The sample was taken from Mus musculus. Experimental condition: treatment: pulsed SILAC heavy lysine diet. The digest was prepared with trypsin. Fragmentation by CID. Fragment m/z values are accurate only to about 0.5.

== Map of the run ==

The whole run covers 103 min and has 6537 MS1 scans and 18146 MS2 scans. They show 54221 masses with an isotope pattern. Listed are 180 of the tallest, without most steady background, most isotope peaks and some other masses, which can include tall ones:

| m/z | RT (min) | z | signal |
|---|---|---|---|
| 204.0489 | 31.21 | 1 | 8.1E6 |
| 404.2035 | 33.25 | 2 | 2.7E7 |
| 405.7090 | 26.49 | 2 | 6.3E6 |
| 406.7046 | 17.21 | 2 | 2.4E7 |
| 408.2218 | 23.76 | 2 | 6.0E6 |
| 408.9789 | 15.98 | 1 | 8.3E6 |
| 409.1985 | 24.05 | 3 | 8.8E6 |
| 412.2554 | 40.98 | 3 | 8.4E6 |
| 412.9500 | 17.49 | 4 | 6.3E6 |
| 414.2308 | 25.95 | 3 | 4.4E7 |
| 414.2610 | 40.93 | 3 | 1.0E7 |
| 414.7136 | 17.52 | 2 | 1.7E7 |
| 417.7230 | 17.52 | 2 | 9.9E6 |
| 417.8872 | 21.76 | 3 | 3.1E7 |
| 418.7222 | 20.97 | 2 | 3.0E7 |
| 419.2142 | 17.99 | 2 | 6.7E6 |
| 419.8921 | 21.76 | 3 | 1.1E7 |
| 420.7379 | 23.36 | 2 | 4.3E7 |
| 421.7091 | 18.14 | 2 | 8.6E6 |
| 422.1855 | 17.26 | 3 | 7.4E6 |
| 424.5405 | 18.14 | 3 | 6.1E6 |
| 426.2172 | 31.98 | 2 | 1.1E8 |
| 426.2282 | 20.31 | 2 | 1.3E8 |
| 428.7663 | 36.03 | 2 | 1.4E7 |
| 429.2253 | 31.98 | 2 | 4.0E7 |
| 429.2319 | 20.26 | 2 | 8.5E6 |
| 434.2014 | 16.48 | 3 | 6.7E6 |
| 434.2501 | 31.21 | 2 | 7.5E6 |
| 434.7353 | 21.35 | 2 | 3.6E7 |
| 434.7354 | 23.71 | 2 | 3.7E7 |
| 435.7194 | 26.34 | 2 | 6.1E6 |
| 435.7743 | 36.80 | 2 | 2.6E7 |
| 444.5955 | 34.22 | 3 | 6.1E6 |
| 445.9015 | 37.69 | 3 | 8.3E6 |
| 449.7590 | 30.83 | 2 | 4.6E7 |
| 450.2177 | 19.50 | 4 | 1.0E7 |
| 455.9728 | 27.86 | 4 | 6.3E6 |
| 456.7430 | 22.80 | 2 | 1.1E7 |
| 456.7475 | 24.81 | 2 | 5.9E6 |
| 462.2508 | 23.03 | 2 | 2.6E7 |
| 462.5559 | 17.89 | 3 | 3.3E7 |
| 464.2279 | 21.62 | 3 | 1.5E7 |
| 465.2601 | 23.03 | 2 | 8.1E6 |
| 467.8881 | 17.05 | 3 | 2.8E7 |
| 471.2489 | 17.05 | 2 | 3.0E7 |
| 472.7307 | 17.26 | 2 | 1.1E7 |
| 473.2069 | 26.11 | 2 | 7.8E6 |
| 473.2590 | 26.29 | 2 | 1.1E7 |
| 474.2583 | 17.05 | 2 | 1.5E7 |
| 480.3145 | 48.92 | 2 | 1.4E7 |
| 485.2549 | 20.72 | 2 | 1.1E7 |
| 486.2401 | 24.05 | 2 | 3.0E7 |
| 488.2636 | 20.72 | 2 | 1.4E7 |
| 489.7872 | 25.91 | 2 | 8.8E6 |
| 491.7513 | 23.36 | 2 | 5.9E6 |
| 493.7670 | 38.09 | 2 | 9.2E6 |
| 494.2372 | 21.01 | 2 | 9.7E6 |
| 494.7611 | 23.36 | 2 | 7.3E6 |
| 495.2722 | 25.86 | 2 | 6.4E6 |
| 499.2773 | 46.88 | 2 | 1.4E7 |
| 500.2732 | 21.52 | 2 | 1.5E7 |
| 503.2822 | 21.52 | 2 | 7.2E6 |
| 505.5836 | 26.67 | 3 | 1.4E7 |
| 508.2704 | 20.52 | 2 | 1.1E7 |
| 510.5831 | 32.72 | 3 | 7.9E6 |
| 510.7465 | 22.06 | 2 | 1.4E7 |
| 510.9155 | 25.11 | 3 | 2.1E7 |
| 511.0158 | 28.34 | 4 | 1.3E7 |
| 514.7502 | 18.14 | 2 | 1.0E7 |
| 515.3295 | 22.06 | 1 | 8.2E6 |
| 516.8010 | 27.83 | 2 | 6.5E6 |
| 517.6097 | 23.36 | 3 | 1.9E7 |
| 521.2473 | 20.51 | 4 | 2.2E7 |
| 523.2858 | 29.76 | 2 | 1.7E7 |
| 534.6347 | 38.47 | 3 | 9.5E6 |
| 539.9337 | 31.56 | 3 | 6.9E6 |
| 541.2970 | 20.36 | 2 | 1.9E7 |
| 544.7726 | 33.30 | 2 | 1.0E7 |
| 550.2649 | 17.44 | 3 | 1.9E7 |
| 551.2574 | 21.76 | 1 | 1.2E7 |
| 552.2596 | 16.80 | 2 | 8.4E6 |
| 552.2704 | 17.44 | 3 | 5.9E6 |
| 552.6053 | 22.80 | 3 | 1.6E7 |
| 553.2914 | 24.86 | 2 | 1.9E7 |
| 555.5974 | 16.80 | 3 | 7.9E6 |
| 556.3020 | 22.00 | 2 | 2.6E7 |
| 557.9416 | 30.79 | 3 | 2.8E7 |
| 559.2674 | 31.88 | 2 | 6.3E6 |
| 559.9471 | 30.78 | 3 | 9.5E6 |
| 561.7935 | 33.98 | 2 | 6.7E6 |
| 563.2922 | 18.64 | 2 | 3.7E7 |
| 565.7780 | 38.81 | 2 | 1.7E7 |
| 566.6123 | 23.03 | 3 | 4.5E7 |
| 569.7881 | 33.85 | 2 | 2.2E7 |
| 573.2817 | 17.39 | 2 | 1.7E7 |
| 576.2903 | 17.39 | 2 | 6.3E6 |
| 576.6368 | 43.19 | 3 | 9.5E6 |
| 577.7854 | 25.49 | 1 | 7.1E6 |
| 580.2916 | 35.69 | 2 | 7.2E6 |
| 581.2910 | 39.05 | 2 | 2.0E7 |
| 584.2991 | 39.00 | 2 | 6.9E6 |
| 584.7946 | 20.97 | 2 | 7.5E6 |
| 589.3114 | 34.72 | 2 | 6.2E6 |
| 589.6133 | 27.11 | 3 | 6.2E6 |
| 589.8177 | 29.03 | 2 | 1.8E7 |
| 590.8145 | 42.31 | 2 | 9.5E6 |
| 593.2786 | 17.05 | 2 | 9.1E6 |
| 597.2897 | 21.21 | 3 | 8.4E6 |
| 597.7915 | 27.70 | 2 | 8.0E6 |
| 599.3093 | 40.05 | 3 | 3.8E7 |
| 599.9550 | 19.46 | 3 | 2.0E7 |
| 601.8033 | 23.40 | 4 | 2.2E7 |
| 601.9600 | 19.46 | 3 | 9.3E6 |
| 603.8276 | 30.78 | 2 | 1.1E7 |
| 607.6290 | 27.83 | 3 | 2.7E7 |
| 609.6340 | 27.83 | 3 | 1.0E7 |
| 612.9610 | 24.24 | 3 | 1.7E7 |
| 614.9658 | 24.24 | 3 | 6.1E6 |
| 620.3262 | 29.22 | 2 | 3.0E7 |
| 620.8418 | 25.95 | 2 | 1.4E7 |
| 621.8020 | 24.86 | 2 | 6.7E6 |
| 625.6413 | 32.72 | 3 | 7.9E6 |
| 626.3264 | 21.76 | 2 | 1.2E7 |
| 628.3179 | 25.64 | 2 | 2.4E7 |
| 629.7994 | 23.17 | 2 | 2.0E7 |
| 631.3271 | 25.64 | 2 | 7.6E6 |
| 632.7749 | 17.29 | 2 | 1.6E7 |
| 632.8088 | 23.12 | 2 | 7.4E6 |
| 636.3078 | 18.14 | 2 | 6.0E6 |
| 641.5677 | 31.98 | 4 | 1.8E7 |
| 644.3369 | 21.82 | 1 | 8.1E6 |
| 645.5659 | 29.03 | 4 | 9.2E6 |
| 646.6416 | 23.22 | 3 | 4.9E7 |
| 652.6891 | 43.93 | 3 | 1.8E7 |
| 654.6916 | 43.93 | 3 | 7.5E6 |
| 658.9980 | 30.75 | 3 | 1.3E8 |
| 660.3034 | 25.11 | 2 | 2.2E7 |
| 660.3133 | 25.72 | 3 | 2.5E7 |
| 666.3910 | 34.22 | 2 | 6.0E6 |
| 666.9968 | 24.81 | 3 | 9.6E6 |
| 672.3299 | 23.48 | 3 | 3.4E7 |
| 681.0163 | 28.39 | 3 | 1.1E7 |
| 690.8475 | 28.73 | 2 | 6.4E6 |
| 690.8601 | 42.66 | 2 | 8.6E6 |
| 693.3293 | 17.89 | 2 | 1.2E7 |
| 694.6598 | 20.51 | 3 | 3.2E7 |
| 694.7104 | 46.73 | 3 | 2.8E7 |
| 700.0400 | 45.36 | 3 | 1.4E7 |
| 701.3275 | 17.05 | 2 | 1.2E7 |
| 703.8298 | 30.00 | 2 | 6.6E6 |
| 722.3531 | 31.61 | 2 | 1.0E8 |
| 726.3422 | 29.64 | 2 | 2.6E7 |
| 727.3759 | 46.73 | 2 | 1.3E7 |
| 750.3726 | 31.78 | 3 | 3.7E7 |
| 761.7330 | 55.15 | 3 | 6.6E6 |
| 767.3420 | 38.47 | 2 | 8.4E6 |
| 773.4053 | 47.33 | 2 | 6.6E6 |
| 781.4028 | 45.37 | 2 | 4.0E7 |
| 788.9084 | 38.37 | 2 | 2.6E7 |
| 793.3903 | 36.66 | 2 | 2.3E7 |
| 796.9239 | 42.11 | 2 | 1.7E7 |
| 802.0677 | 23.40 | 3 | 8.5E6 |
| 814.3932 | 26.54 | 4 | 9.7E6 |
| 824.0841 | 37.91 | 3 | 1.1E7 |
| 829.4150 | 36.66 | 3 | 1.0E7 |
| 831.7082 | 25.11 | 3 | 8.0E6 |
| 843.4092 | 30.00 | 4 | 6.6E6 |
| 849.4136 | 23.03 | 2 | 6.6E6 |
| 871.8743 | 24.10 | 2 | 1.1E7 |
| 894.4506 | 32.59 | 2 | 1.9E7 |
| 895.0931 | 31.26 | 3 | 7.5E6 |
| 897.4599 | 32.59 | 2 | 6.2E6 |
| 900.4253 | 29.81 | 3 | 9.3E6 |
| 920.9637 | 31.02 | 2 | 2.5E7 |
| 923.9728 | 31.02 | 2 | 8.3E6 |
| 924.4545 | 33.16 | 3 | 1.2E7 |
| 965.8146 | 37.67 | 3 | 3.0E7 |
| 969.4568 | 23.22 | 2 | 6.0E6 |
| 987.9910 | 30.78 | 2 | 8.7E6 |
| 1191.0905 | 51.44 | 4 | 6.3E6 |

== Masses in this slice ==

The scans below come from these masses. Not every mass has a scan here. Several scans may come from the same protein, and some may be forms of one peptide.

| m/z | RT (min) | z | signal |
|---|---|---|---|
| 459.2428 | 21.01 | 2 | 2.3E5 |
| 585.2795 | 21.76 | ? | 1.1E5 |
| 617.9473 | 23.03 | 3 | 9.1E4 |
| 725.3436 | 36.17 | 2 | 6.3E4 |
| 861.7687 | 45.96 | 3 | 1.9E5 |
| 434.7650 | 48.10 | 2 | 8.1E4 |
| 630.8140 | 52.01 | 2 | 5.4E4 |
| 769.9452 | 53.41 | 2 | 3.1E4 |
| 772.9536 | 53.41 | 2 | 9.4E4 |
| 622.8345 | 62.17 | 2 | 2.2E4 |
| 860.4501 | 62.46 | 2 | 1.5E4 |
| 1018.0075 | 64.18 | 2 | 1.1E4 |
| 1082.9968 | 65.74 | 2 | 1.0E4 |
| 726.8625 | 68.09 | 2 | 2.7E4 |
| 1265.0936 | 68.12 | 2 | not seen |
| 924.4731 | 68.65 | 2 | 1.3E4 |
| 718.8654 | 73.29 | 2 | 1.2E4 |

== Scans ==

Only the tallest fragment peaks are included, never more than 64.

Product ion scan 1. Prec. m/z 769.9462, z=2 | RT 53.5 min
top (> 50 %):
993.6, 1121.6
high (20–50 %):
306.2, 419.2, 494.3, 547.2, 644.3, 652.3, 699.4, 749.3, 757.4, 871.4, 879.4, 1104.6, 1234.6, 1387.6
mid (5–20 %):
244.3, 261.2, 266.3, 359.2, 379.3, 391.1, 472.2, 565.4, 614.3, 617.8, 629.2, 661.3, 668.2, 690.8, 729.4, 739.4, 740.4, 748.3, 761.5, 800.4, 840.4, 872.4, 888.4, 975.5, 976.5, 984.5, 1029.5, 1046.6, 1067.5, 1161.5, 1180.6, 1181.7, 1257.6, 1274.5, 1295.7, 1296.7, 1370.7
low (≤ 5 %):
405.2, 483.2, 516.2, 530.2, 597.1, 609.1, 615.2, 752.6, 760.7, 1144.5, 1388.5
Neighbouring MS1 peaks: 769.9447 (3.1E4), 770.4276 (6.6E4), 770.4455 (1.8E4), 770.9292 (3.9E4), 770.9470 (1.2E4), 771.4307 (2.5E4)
Likeliest peptide: LLEAQIATGGIIDPK - very strong, 99%
Protein: Desmoplakin (Dsp, E9Q557)
Fragment ions: 244.3 = y2+, 359.2 = y3+, 472.2 = y4+, 668.2 = b6+, 699.4 = y7+, 739.4 = b7+, 800.4 = y8+, 840.4 = b8+, 871.4 = y9+, 872.4 = y9+ isotope, 879.4 = b9-H2O+, 984.5 = y10+, 1067.5 = b11+, 1180.6 = b12+, 1181.7 = b12+ isotope, 1295.7 = b13+, 1296.7 = b13+ isotope

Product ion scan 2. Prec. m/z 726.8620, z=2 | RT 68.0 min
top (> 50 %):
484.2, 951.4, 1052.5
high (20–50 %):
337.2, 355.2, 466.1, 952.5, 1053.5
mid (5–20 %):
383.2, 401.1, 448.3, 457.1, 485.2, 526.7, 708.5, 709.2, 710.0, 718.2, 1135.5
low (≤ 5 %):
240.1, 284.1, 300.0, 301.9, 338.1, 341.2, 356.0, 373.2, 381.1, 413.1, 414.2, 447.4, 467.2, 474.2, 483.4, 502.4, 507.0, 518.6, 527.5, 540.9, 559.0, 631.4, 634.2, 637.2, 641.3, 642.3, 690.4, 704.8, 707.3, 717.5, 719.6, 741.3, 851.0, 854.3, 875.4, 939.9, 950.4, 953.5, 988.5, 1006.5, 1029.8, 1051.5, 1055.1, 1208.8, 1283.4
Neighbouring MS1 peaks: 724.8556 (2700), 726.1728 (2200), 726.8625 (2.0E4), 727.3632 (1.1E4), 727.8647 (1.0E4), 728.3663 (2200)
Likeliest peptide: EDGVTPFM(ox)IFFK(+6) - very strong, 99%
Protein: Translationally-controlled tumor protein (Tpt1, P63028)
Fragment ions: 284.1 = b3-H2O+, 300.0 = y2+, 301.9 = b3+, 373.2 = a4+, 383.2 = b4-H2O+, 401.1 = b4+, 447.4 = y3+, 474.2 = a5+, 484.2 = b5-H2O+, 485.2 = b5-H2O+ isotope, 690.4 = y5-NH3+, 707.3 = y5+, 854.3 = y6+, 875.4 = b8-H2O+, 951.4 = y7+, 952.5 = y7+ isotope, 988.5 = b9-H2O+, 1006.5 = b9+, 1052.5 = y8+, 1053.5 = y8+ isotope, 1135.5 = b10-H2O+

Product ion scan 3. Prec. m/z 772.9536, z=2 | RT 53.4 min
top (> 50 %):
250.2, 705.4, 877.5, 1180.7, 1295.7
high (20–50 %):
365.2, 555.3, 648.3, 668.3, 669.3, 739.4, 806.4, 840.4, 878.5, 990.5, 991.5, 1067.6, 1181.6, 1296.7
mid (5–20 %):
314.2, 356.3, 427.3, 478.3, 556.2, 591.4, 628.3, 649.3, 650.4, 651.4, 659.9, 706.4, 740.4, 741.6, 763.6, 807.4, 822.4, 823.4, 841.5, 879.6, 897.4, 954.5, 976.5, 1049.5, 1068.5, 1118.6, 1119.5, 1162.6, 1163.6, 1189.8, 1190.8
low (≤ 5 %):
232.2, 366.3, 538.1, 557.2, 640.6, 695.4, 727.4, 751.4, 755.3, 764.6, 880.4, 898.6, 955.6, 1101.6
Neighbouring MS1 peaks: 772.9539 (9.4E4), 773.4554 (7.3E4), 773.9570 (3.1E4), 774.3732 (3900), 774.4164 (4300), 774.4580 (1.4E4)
Compared with scan 1, this peptide measures about 6.01 Da heavier. Shared peaks include scan 1's b6+, b7+, b8+, b11+, b12+ and b13+. Moved by the same mass: that scan's y2+ to 250.2, y3+ to 365.2, y4+ to 478.3, y7+ to 705.4, y8+ to 806.4.
Likeliest peptide: LLEAQIATGGIIDPK(+6) - very strong, 99%
Protein: Desmoplakin (Dsp, E9Q557)
Fragment ions: 232.2 = y2-H2O+, 250.2 = y2+, 356.3 = b3+, 365.2 = y3+, 366.3 = y3+ isotope, 427.3 = b4+, 478.3 = y4+, 538.1 = b5-NH3+, 555.3 = b5+, 556.2 = b5+ isotope, 591.4 = y5+, 648.3 = y6+, 649.3 = y6+ isotope, 650.4 = b6-H2O+, 651.4 = b6-NH3+, 659.9 = y13++, 668.3 = b6+, 669.3 = b6+ isotope, 705.4 = y7+, 706.4 = y7+ isotope, 739.4 = b7+, 740.4 = b7+ isotope, 806.4 = y8+, 807.4 = y8+ isotope, 822.4 = b8-H2O+, 840.4 = b8+, 841.5 = b8+ isotope, 877.5 = y9+, 878.5 = y9+ isotope, 897.4 = b9+, 898.6 = b9+ isotope, 954.5 = b10+, 955.6 = b10+ isotope, 990.5 = y10+, 991.5 = y10+ isotope, 1049.5 = b11-H2O+, 1067.6 = b11+, 1068.5 = b11+ isotope, 1101.6 = y11-NH3+, 1118.6 = y11+, 1119.5 = y11+ isotope, 1162.6 = b12-H2O+, 1180.7 = b12+, 1181.6 = b12+ isotope, 1189.8 = y12+, 1190.8 = y12+ isotope, 1295.7 = b13+, 1296.7 = b13+ isotope

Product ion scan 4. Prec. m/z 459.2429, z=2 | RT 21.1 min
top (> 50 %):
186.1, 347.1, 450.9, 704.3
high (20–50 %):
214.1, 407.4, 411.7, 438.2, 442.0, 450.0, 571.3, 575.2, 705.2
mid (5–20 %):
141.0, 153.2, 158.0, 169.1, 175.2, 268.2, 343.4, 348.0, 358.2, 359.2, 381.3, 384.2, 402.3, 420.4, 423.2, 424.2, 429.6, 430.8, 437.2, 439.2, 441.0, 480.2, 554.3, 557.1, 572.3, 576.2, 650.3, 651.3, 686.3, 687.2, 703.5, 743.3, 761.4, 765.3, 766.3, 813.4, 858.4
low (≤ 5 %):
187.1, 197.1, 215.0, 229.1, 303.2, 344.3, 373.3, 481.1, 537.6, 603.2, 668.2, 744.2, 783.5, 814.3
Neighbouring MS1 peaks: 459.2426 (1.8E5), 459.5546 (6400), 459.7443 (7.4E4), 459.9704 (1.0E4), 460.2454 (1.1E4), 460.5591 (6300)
Likeliest peptide: NVEHGLDK(+6) - very strong, 99%
Protein: Suprabasin (Sbsn, Q8CIT9)
Fragment ions: 153.2 = y1+, 186.1 = a2+, 197.1 = b2-NH3+, 214.1 = b2+, 268.2 = y2+, 381.3 = y3+, 402.3 = y7++, 438.2 = y4+, 450.0 = prec-H2O++, 480.2 = b4+, 575.2 = y5+, 576.2 = y5+ isotope, 650.3 = b6+, 686.3 = y6-H2O+, 704.3 = y6+, 705.2 = y6+ isotope, 765.3 = b7+, 766.3 = b7+ isotope

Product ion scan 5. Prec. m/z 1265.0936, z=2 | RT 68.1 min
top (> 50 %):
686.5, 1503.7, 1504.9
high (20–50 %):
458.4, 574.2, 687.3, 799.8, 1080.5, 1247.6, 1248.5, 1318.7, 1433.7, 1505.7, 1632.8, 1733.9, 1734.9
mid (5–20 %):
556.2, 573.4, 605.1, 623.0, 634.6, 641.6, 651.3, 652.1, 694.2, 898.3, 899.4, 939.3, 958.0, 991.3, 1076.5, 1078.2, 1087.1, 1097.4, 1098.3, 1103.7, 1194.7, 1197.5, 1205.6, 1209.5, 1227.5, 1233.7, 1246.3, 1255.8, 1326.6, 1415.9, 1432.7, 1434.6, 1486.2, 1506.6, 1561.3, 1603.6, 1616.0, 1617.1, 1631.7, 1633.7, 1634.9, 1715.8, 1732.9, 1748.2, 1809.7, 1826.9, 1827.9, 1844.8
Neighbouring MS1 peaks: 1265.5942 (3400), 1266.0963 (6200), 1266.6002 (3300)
Likeliest peptide: ELDEYFTQANDQM(ox)EIIDGLIR - very strong, 99%
Protein: Desmoplakin (Dsp, E9Q557)
Fragment ions: 458.4 = y4+, 573.4 = y5+, 686.5 = y6+, 687.3 = y6+ isotope, 898.3 = b7+, 1080.5 = b9-NH3+, 1097.4 = b9+, 1098.3 = b9+ isotope, 1318.7 = y11+, 1326.6 = b11+, 1432.7 = y12+, 1503.7 = y13+, 1631.7 = y14+, 1632.8 = y14+ isotope, 1715.8 = y15-NH3+, 1732.9 = y15+

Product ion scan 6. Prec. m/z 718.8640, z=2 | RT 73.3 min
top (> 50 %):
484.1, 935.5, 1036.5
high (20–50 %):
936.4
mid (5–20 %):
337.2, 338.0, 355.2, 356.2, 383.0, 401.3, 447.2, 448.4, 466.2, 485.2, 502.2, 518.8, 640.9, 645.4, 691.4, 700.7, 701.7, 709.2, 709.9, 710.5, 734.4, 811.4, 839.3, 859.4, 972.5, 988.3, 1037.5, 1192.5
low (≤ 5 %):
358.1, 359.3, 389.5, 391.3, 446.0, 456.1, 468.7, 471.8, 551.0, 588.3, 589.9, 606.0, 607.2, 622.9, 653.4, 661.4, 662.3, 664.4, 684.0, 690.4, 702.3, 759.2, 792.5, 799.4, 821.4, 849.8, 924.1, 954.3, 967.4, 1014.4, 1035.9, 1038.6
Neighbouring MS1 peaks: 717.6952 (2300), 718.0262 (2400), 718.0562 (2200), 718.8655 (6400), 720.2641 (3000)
Relative to scan 2, the neutral mass is about 16.00 Da lighter. Shared peaks include scan 2's b4+ and y3+. Moved by the same mass: that scan's y5+ to 691.4, y7+ to 935.5, y8+ to 1036.5.
Likeliest peptide: EDGVTPFMIFFK(+6) - moderate, 70%
Protein: Translationally-controlled tumor protein (Tpt1, P63028), if the peptide is right
Fragment ions: 383.0 = b4-H2O+, 401.3 = b4+, 447.2 = y3+, 484.1 = b5-H2O+, 485.2 = b5-H2O+ isotope, 502.2 = b5+, 518.8 = y8++, 691.4 = y5+, 709.9 = prec-H2O++, 821.4 = y6-NH3+, 859.4 = b8-H2O+, 935.5 = y7+, 936.4 = y7+ isotope, 972.5 = b9-H2O+, 1036.5 = y8+, 1037.5 = y8+ isotope, 1192.5 = y10+

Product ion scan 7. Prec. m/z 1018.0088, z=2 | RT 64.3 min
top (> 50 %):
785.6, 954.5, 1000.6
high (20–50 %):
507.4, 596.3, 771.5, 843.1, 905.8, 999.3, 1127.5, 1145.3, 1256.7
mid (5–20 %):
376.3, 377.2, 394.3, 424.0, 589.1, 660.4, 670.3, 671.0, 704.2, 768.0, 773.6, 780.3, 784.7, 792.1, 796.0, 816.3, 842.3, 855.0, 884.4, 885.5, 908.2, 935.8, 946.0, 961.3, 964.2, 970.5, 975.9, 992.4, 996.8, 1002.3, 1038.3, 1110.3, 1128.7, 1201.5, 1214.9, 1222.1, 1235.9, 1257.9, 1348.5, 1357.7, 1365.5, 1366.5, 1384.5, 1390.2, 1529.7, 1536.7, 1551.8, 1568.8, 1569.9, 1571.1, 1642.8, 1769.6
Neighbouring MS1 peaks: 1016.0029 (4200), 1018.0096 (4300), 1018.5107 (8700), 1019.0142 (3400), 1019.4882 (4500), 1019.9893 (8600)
Likeliest peptide: GFFDPNTEENLTYLQLK(+6) - very strong, 99%
Protein: Desmoplakin (Dsp, E9Q557)
Fragment ions: 377.2 = y3-NH3+, 394.3 = y3+, 507.4 = y4+, 771.5 = y6+, 1127.5 = y9+, 1128.7 = y9+ isotope, 1256.7 = y10+, 1348.5 = b12-NH3+, 1357.7 = y11+, 1365.5 = b12+, 1366.5 = b12+ isotope, 1551.8 = y13-NH3+, 1568.8 = y13+, 1569.9 = y13+ isotope

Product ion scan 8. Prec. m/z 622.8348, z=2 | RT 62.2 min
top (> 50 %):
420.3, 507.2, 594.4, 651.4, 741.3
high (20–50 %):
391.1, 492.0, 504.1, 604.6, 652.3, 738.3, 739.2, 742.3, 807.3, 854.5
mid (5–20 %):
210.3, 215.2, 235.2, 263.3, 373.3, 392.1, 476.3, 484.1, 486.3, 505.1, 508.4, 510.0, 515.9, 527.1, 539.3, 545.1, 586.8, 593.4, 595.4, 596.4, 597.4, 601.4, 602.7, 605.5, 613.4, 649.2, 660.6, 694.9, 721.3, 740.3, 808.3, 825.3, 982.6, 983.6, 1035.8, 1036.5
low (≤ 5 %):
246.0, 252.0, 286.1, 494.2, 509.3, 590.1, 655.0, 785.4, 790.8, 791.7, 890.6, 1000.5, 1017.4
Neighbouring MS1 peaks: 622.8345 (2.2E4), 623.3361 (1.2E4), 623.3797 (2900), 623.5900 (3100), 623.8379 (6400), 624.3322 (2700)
Likeliest peptide: DFQLFSSPLGK(+6) - very strong, 99%
Protein: Serotransferrin (Tf, Q921I1)
Fragment ions: 210.3 = y2+, 235.2 = a2+, 391.1 = b3+, 392.1 = b3+ isotope, 420.3 = y4+, 486.3 = b4-H2O+, 492.0 = y9++, 504.1 = b4+, 505.1 = b4+ isotope, 507.2 = y5+, 508.4 = y5+ isotope, 594.4 = y6+, 595.4 = y6+ isotope, 651.4 = b5+, 652.3 = b5+ isotope, 721.3 = b6-NH3+, 738.3 = b6+, 739.2 = b6+ isotope, 741.3 = y7+, 742.3 = y7+ isotope, 807.3 = b7-H2O+, 825.3 = b7+, 854.5 = y8+, 982.6 = y9+, 1017.4 = b9-H2O+

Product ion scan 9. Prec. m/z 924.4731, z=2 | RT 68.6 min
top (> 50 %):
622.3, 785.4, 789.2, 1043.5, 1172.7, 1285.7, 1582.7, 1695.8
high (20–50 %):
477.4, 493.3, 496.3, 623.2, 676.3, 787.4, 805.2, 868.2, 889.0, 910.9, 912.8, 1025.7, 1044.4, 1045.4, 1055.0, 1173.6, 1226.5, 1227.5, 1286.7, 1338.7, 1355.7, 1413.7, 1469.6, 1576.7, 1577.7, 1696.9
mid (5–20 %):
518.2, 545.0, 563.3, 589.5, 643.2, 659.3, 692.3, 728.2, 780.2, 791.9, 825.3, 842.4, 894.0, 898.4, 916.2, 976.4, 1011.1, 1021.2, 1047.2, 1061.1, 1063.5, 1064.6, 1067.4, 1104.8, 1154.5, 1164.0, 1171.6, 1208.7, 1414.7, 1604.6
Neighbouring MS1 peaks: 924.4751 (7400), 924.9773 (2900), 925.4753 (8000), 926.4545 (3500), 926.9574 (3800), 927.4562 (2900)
Likeliest peptide: SAIYQLEEEYENLLK(+6) - very strong, 99%
Protein: Desmoplakin (Dsp, E9Q557)
Fragment ions: 493.3 = y4+, 563.3 = b5+, 622.3 = y5+, 643.2 = y10++, 659.3 = b6-NH3+, 676.3 = b6+, 785.4 = y6+, 787.4 = b7-H2O+, 789.2 = y12++, 805.2 = b7+, 1043.5 = y8+, 1044.4 = y8+ isotope, 1063.5 = b9+, 1154.5 = y9-H2O+, 1172.7 = y9+, 1173.6 = y9+ isotope, 1226.5 = b10+, 1285.7 = y10+, 1286.7 = y10+ isotope, 1355.7 = b11+, 1413.7 = y11+, 1414.7 = y11+ isotope, 1469.6 = b12+, 1576.7 = y12+, 1577.7 = y12+ isotope, 1582.7 = b13+, 1695.8 = b14+, 1696.9 = b14+ isotope

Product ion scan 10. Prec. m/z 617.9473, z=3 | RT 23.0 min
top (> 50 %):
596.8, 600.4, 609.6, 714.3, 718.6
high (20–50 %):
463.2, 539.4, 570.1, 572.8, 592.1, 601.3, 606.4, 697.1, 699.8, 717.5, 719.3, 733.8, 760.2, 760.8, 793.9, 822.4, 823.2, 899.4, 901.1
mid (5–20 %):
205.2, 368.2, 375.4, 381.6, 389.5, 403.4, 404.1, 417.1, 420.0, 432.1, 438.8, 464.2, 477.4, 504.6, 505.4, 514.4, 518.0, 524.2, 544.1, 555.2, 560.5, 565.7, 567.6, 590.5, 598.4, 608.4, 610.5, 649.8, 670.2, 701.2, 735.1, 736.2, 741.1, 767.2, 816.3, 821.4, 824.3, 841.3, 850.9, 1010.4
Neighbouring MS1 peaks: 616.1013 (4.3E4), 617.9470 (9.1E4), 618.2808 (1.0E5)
Likeliest peptide: FGQGAHHAFGQGGNM(ox)ADK(+6) - very strong, 99%
Protein: Suprabasin (Sbsn, Q8CIT9)
Fragment ions: 205.2 = b2+, 368.2 = b7++, 477.4 = b9++, 524.2 = y10++, 570.1 = b11++, 598.4 = b12++ or b6+, 600.4 = y5+, 714.3 = y7+, 760.8 = y15++, 899.4 = y9+, 1010.4 = b10+

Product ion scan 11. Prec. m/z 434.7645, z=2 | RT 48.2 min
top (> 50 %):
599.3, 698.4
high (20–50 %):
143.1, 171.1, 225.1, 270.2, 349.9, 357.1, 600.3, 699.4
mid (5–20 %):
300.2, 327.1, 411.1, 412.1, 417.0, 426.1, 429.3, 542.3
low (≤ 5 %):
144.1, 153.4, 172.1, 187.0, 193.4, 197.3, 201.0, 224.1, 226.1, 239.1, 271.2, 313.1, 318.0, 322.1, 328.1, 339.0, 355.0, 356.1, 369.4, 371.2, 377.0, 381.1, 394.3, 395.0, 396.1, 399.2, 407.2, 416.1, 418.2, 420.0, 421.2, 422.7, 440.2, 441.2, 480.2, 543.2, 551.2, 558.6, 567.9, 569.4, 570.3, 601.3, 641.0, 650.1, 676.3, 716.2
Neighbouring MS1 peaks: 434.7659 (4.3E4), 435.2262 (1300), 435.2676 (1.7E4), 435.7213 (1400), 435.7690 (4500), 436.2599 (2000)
Likeliest peptide: GLVGIEFK(+6) - very strong, 99%
Protein: Desmoplakin (Dsp, E9Q557)
Fragment ions: 143.1 = a2+, 171.1 = b2+, 270.2 = b3+, 300.2 = y2+, 327.1 = b4+, 349.9 = y6++, 426.1 = prec-H2O++, 429.3 = y3+, 440.2 = b5+, 542.3 = y4+, 543.2 = y4+ isotope, 569.4 = b6+, 599.3 = y5+, 600.3 = y5+ isotope, 698.4 = y6+, 699.4 = y6+ isotope, 716.2 = b7+

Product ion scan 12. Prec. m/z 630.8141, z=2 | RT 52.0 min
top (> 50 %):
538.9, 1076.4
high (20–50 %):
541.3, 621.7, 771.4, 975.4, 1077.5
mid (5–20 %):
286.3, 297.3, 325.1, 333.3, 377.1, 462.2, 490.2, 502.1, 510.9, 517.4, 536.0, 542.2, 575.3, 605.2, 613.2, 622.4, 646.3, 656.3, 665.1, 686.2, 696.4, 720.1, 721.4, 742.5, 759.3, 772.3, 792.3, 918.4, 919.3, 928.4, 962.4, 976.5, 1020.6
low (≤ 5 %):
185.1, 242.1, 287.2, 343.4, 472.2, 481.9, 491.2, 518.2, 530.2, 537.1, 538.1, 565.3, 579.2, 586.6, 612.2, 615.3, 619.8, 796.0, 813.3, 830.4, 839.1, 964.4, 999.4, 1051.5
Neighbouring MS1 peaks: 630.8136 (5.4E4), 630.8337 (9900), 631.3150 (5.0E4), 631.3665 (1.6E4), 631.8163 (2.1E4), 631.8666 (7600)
Likeliest peptide: AITGFDDPFSGK(+6) - very strong, 99%
Protein: Desmoplakin (Dsp, E9Q557)
Fragment ions: 185.1 = b2+, 286.3 = b3+, 325.1 = b4-H2O+, 462.2 = a5+, 472.2 = b5-H2O+, 490.2 = b5+, 491.2 = b5+ isotope, 538.9 = y10++, 541.3 = y5+, 542.2 = y5+ isotope, 605.2 = b6+, 621.7 = prec-H2O++, 656.3 = y6+, 771.4 = y7+, 772.3 = y7+ isotope, 918.4 = y8+, 919.3 = y8+ isotope, 964.4 = b9+, 975.4 = y9+, 976.5 = y9+ isotope, 1051.5 = b10+, 1076.4 = y10+, 1077.5 = y10+ isotope

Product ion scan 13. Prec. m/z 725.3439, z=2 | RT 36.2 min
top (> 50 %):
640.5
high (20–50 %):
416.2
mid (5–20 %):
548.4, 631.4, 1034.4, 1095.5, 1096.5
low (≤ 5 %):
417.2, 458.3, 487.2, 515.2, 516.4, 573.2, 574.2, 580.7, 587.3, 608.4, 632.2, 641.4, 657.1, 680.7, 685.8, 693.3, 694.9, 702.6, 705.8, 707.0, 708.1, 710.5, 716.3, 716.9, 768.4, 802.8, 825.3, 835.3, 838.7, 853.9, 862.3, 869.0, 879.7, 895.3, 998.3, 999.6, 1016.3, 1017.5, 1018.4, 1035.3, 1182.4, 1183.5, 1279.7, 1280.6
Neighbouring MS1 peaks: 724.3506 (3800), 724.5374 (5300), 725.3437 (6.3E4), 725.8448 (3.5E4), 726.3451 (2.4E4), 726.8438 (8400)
Likeliest peptide: GLPSPYNM(ox)SAPGSR - very strong, 99%
Protein: Desmoplakin (Dsp, E9Q557)
Fragment ions: 416.2 = y4+, 417.2 = y4+ isotope, 487.2 = y5+, 548.4 = y10++, 574.2 = y6+, 631.4 = y12-H2O++, 640.5 = y12++, 716.3 = prec-H2O++, 1016.3 = b10-H2O+, 1017.5 = b10-NH3+, 1018.4 = b10-NH3+ isotope, 1034.4 = b10+, 1035.3 = b10+ isotope, 1095.5 = y10+, 1096.5 = y10+ isotope

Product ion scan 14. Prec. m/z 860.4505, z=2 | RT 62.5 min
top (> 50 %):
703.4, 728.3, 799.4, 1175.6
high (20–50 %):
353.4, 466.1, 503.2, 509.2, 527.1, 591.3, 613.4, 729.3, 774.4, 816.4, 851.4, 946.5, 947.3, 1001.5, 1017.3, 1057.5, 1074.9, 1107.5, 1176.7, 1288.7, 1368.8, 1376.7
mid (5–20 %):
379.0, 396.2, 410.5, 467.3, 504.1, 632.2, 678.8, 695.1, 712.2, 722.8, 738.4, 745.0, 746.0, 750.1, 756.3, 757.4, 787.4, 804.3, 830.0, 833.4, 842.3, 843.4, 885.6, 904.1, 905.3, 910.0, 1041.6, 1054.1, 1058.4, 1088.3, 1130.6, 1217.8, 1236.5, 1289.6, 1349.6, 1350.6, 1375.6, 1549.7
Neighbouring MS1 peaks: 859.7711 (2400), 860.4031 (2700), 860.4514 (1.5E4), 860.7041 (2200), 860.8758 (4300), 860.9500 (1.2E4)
Likeliest peptide: SGSLSLTQFADM(ox)ISLK(+6) - very strong, 99%
Protein: Desmoplakin (Dsp, E9Q557)
Fragment ions: 353.4 = y3+, 613.4 = y5+, 728.3 = y6+, 729.3 = y6+ isotope, 745.0 = y13++, 756.3 = b8-H2O+, 757.4 = b8-NH3+, 774.4 = b8+, 799.4 = y7+, 851.4 = prec-H2O++, 946.5 = y8+, 947.3 = y8+ isotope, 1057.5 = y9-NH3+, 1058.4 = y9-NH3+ isotope, 1107.5 = b11+, 1175.6 = y10+, 1176.7 = y10+ isotope, 1236.5 = b12-H2O+, 1288.7 = y11+, 1289.6 = y11+ isotope, 1349.6 = b13-H2O+, 1350.6 = b13-NH3+, 1375.6 = y12+, 1549.7 = b15-H2O+

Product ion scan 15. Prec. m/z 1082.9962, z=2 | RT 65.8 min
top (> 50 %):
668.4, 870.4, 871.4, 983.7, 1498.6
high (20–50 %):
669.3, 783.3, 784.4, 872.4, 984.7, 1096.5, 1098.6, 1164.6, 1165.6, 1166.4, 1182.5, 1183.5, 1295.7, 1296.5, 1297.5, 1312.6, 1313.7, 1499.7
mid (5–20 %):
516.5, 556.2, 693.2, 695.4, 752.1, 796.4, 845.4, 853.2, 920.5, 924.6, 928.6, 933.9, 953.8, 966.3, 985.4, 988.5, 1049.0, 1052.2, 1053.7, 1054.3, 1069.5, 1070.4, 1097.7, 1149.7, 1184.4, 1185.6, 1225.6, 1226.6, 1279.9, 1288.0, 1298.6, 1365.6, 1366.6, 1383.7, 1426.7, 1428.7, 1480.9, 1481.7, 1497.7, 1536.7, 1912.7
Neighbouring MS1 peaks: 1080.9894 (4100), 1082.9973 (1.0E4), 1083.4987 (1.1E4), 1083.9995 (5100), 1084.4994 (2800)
Likeliest peptide: GYFNEELSEILSDPSDDTK(+6) - strong, 90%
Protein: Desmoplakin (Dsp, E9Q557)
Fragment ions: 668.4 = y6+, 669.3 = y6+ isotope, 783.3 = y7+, 784.4 = y7+ isotope, 870.4 = y8+, 983.7 = y9+, 984.7 = y9+ isotope, 1069.5 = b9+, 1096.5 = y10+, 1097.7 = y10+ isotope, 1164.6 = b10-H2O+, 1165.6 = b10-NH3+, 1182.5 = b10+, 1225.6 = y11+, 1295.7 = b11+, 1312.6 = y12+, 1313.7 = y12+ isotope, 1365.6 = b12-NH3+, 1497.7 = b13+, 1536.7 = y14-H2O+

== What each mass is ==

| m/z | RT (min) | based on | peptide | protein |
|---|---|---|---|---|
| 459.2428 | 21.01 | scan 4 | NVEHGLDK(+6) | Sbsn |
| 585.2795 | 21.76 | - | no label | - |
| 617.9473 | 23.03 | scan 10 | FGQGAHHAFGQGGNM(ox)ADK(+6) | Sbsn |
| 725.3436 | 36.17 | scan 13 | GLPSPYNM(ox)SAPGSR | Dsp |
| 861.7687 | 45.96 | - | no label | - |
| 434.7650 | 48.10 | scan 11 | GLVGIEFK(+6) | Dsp |
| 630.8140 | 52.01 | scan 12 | AITGFDDPFSGK(+6) | Dsp |
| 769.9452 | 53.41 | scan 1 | LLEAQIATGGIIDPK | Dsp |
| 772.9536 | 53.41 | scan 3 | LLEAQIATGGIIDPK(+6) | Dsp |
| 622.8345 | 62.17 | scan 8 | DFQLFSSPLGK(+6) | Tf |
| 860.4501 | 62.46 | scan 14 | SGSLSLTQFADM(ox)ISLK(+6) | Dsp |
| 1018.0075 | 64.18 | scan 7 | GFFDPNTEENLTYLQLK(+6) | Dsp |
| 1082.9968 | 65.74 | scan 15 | GYFNEELSEILSDPSDDTK(+6) | Dsp |
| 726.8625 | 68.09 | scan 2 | EDGVTPFM(ox)IFFK(+6) | Tpt1 |
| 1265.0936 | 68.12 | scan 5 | ELDEYFTQANDQM(ox)EIIDGLIR | Dsp |
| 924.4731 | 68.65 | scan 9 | SAIYQLEEEYENLLK(+6) | Dsp |
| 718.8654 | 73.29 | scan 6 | EDGVTPFMIFFK(+6) (uncertain) | Tpt1, if the peptide is right |

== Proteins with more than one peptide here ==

- Scans 1, 3, 5, 7, 9, 11, 12, 13, 14 and 15: 9 peptides of Desmoplakin (Dsp, E9Q557). These scans cover residues 118-138, 258-272, 2104-2115, 2331-2338, 2379-2393, 2407-2442, 2561-2576 and 2824-2837 of its 2883 residues.
- Scans 4 and 10: 2 peptides of Suprabasin (Sbsn, Q8CIT9). These scans cover residues 82-89 and 295-312 of its 700 residues.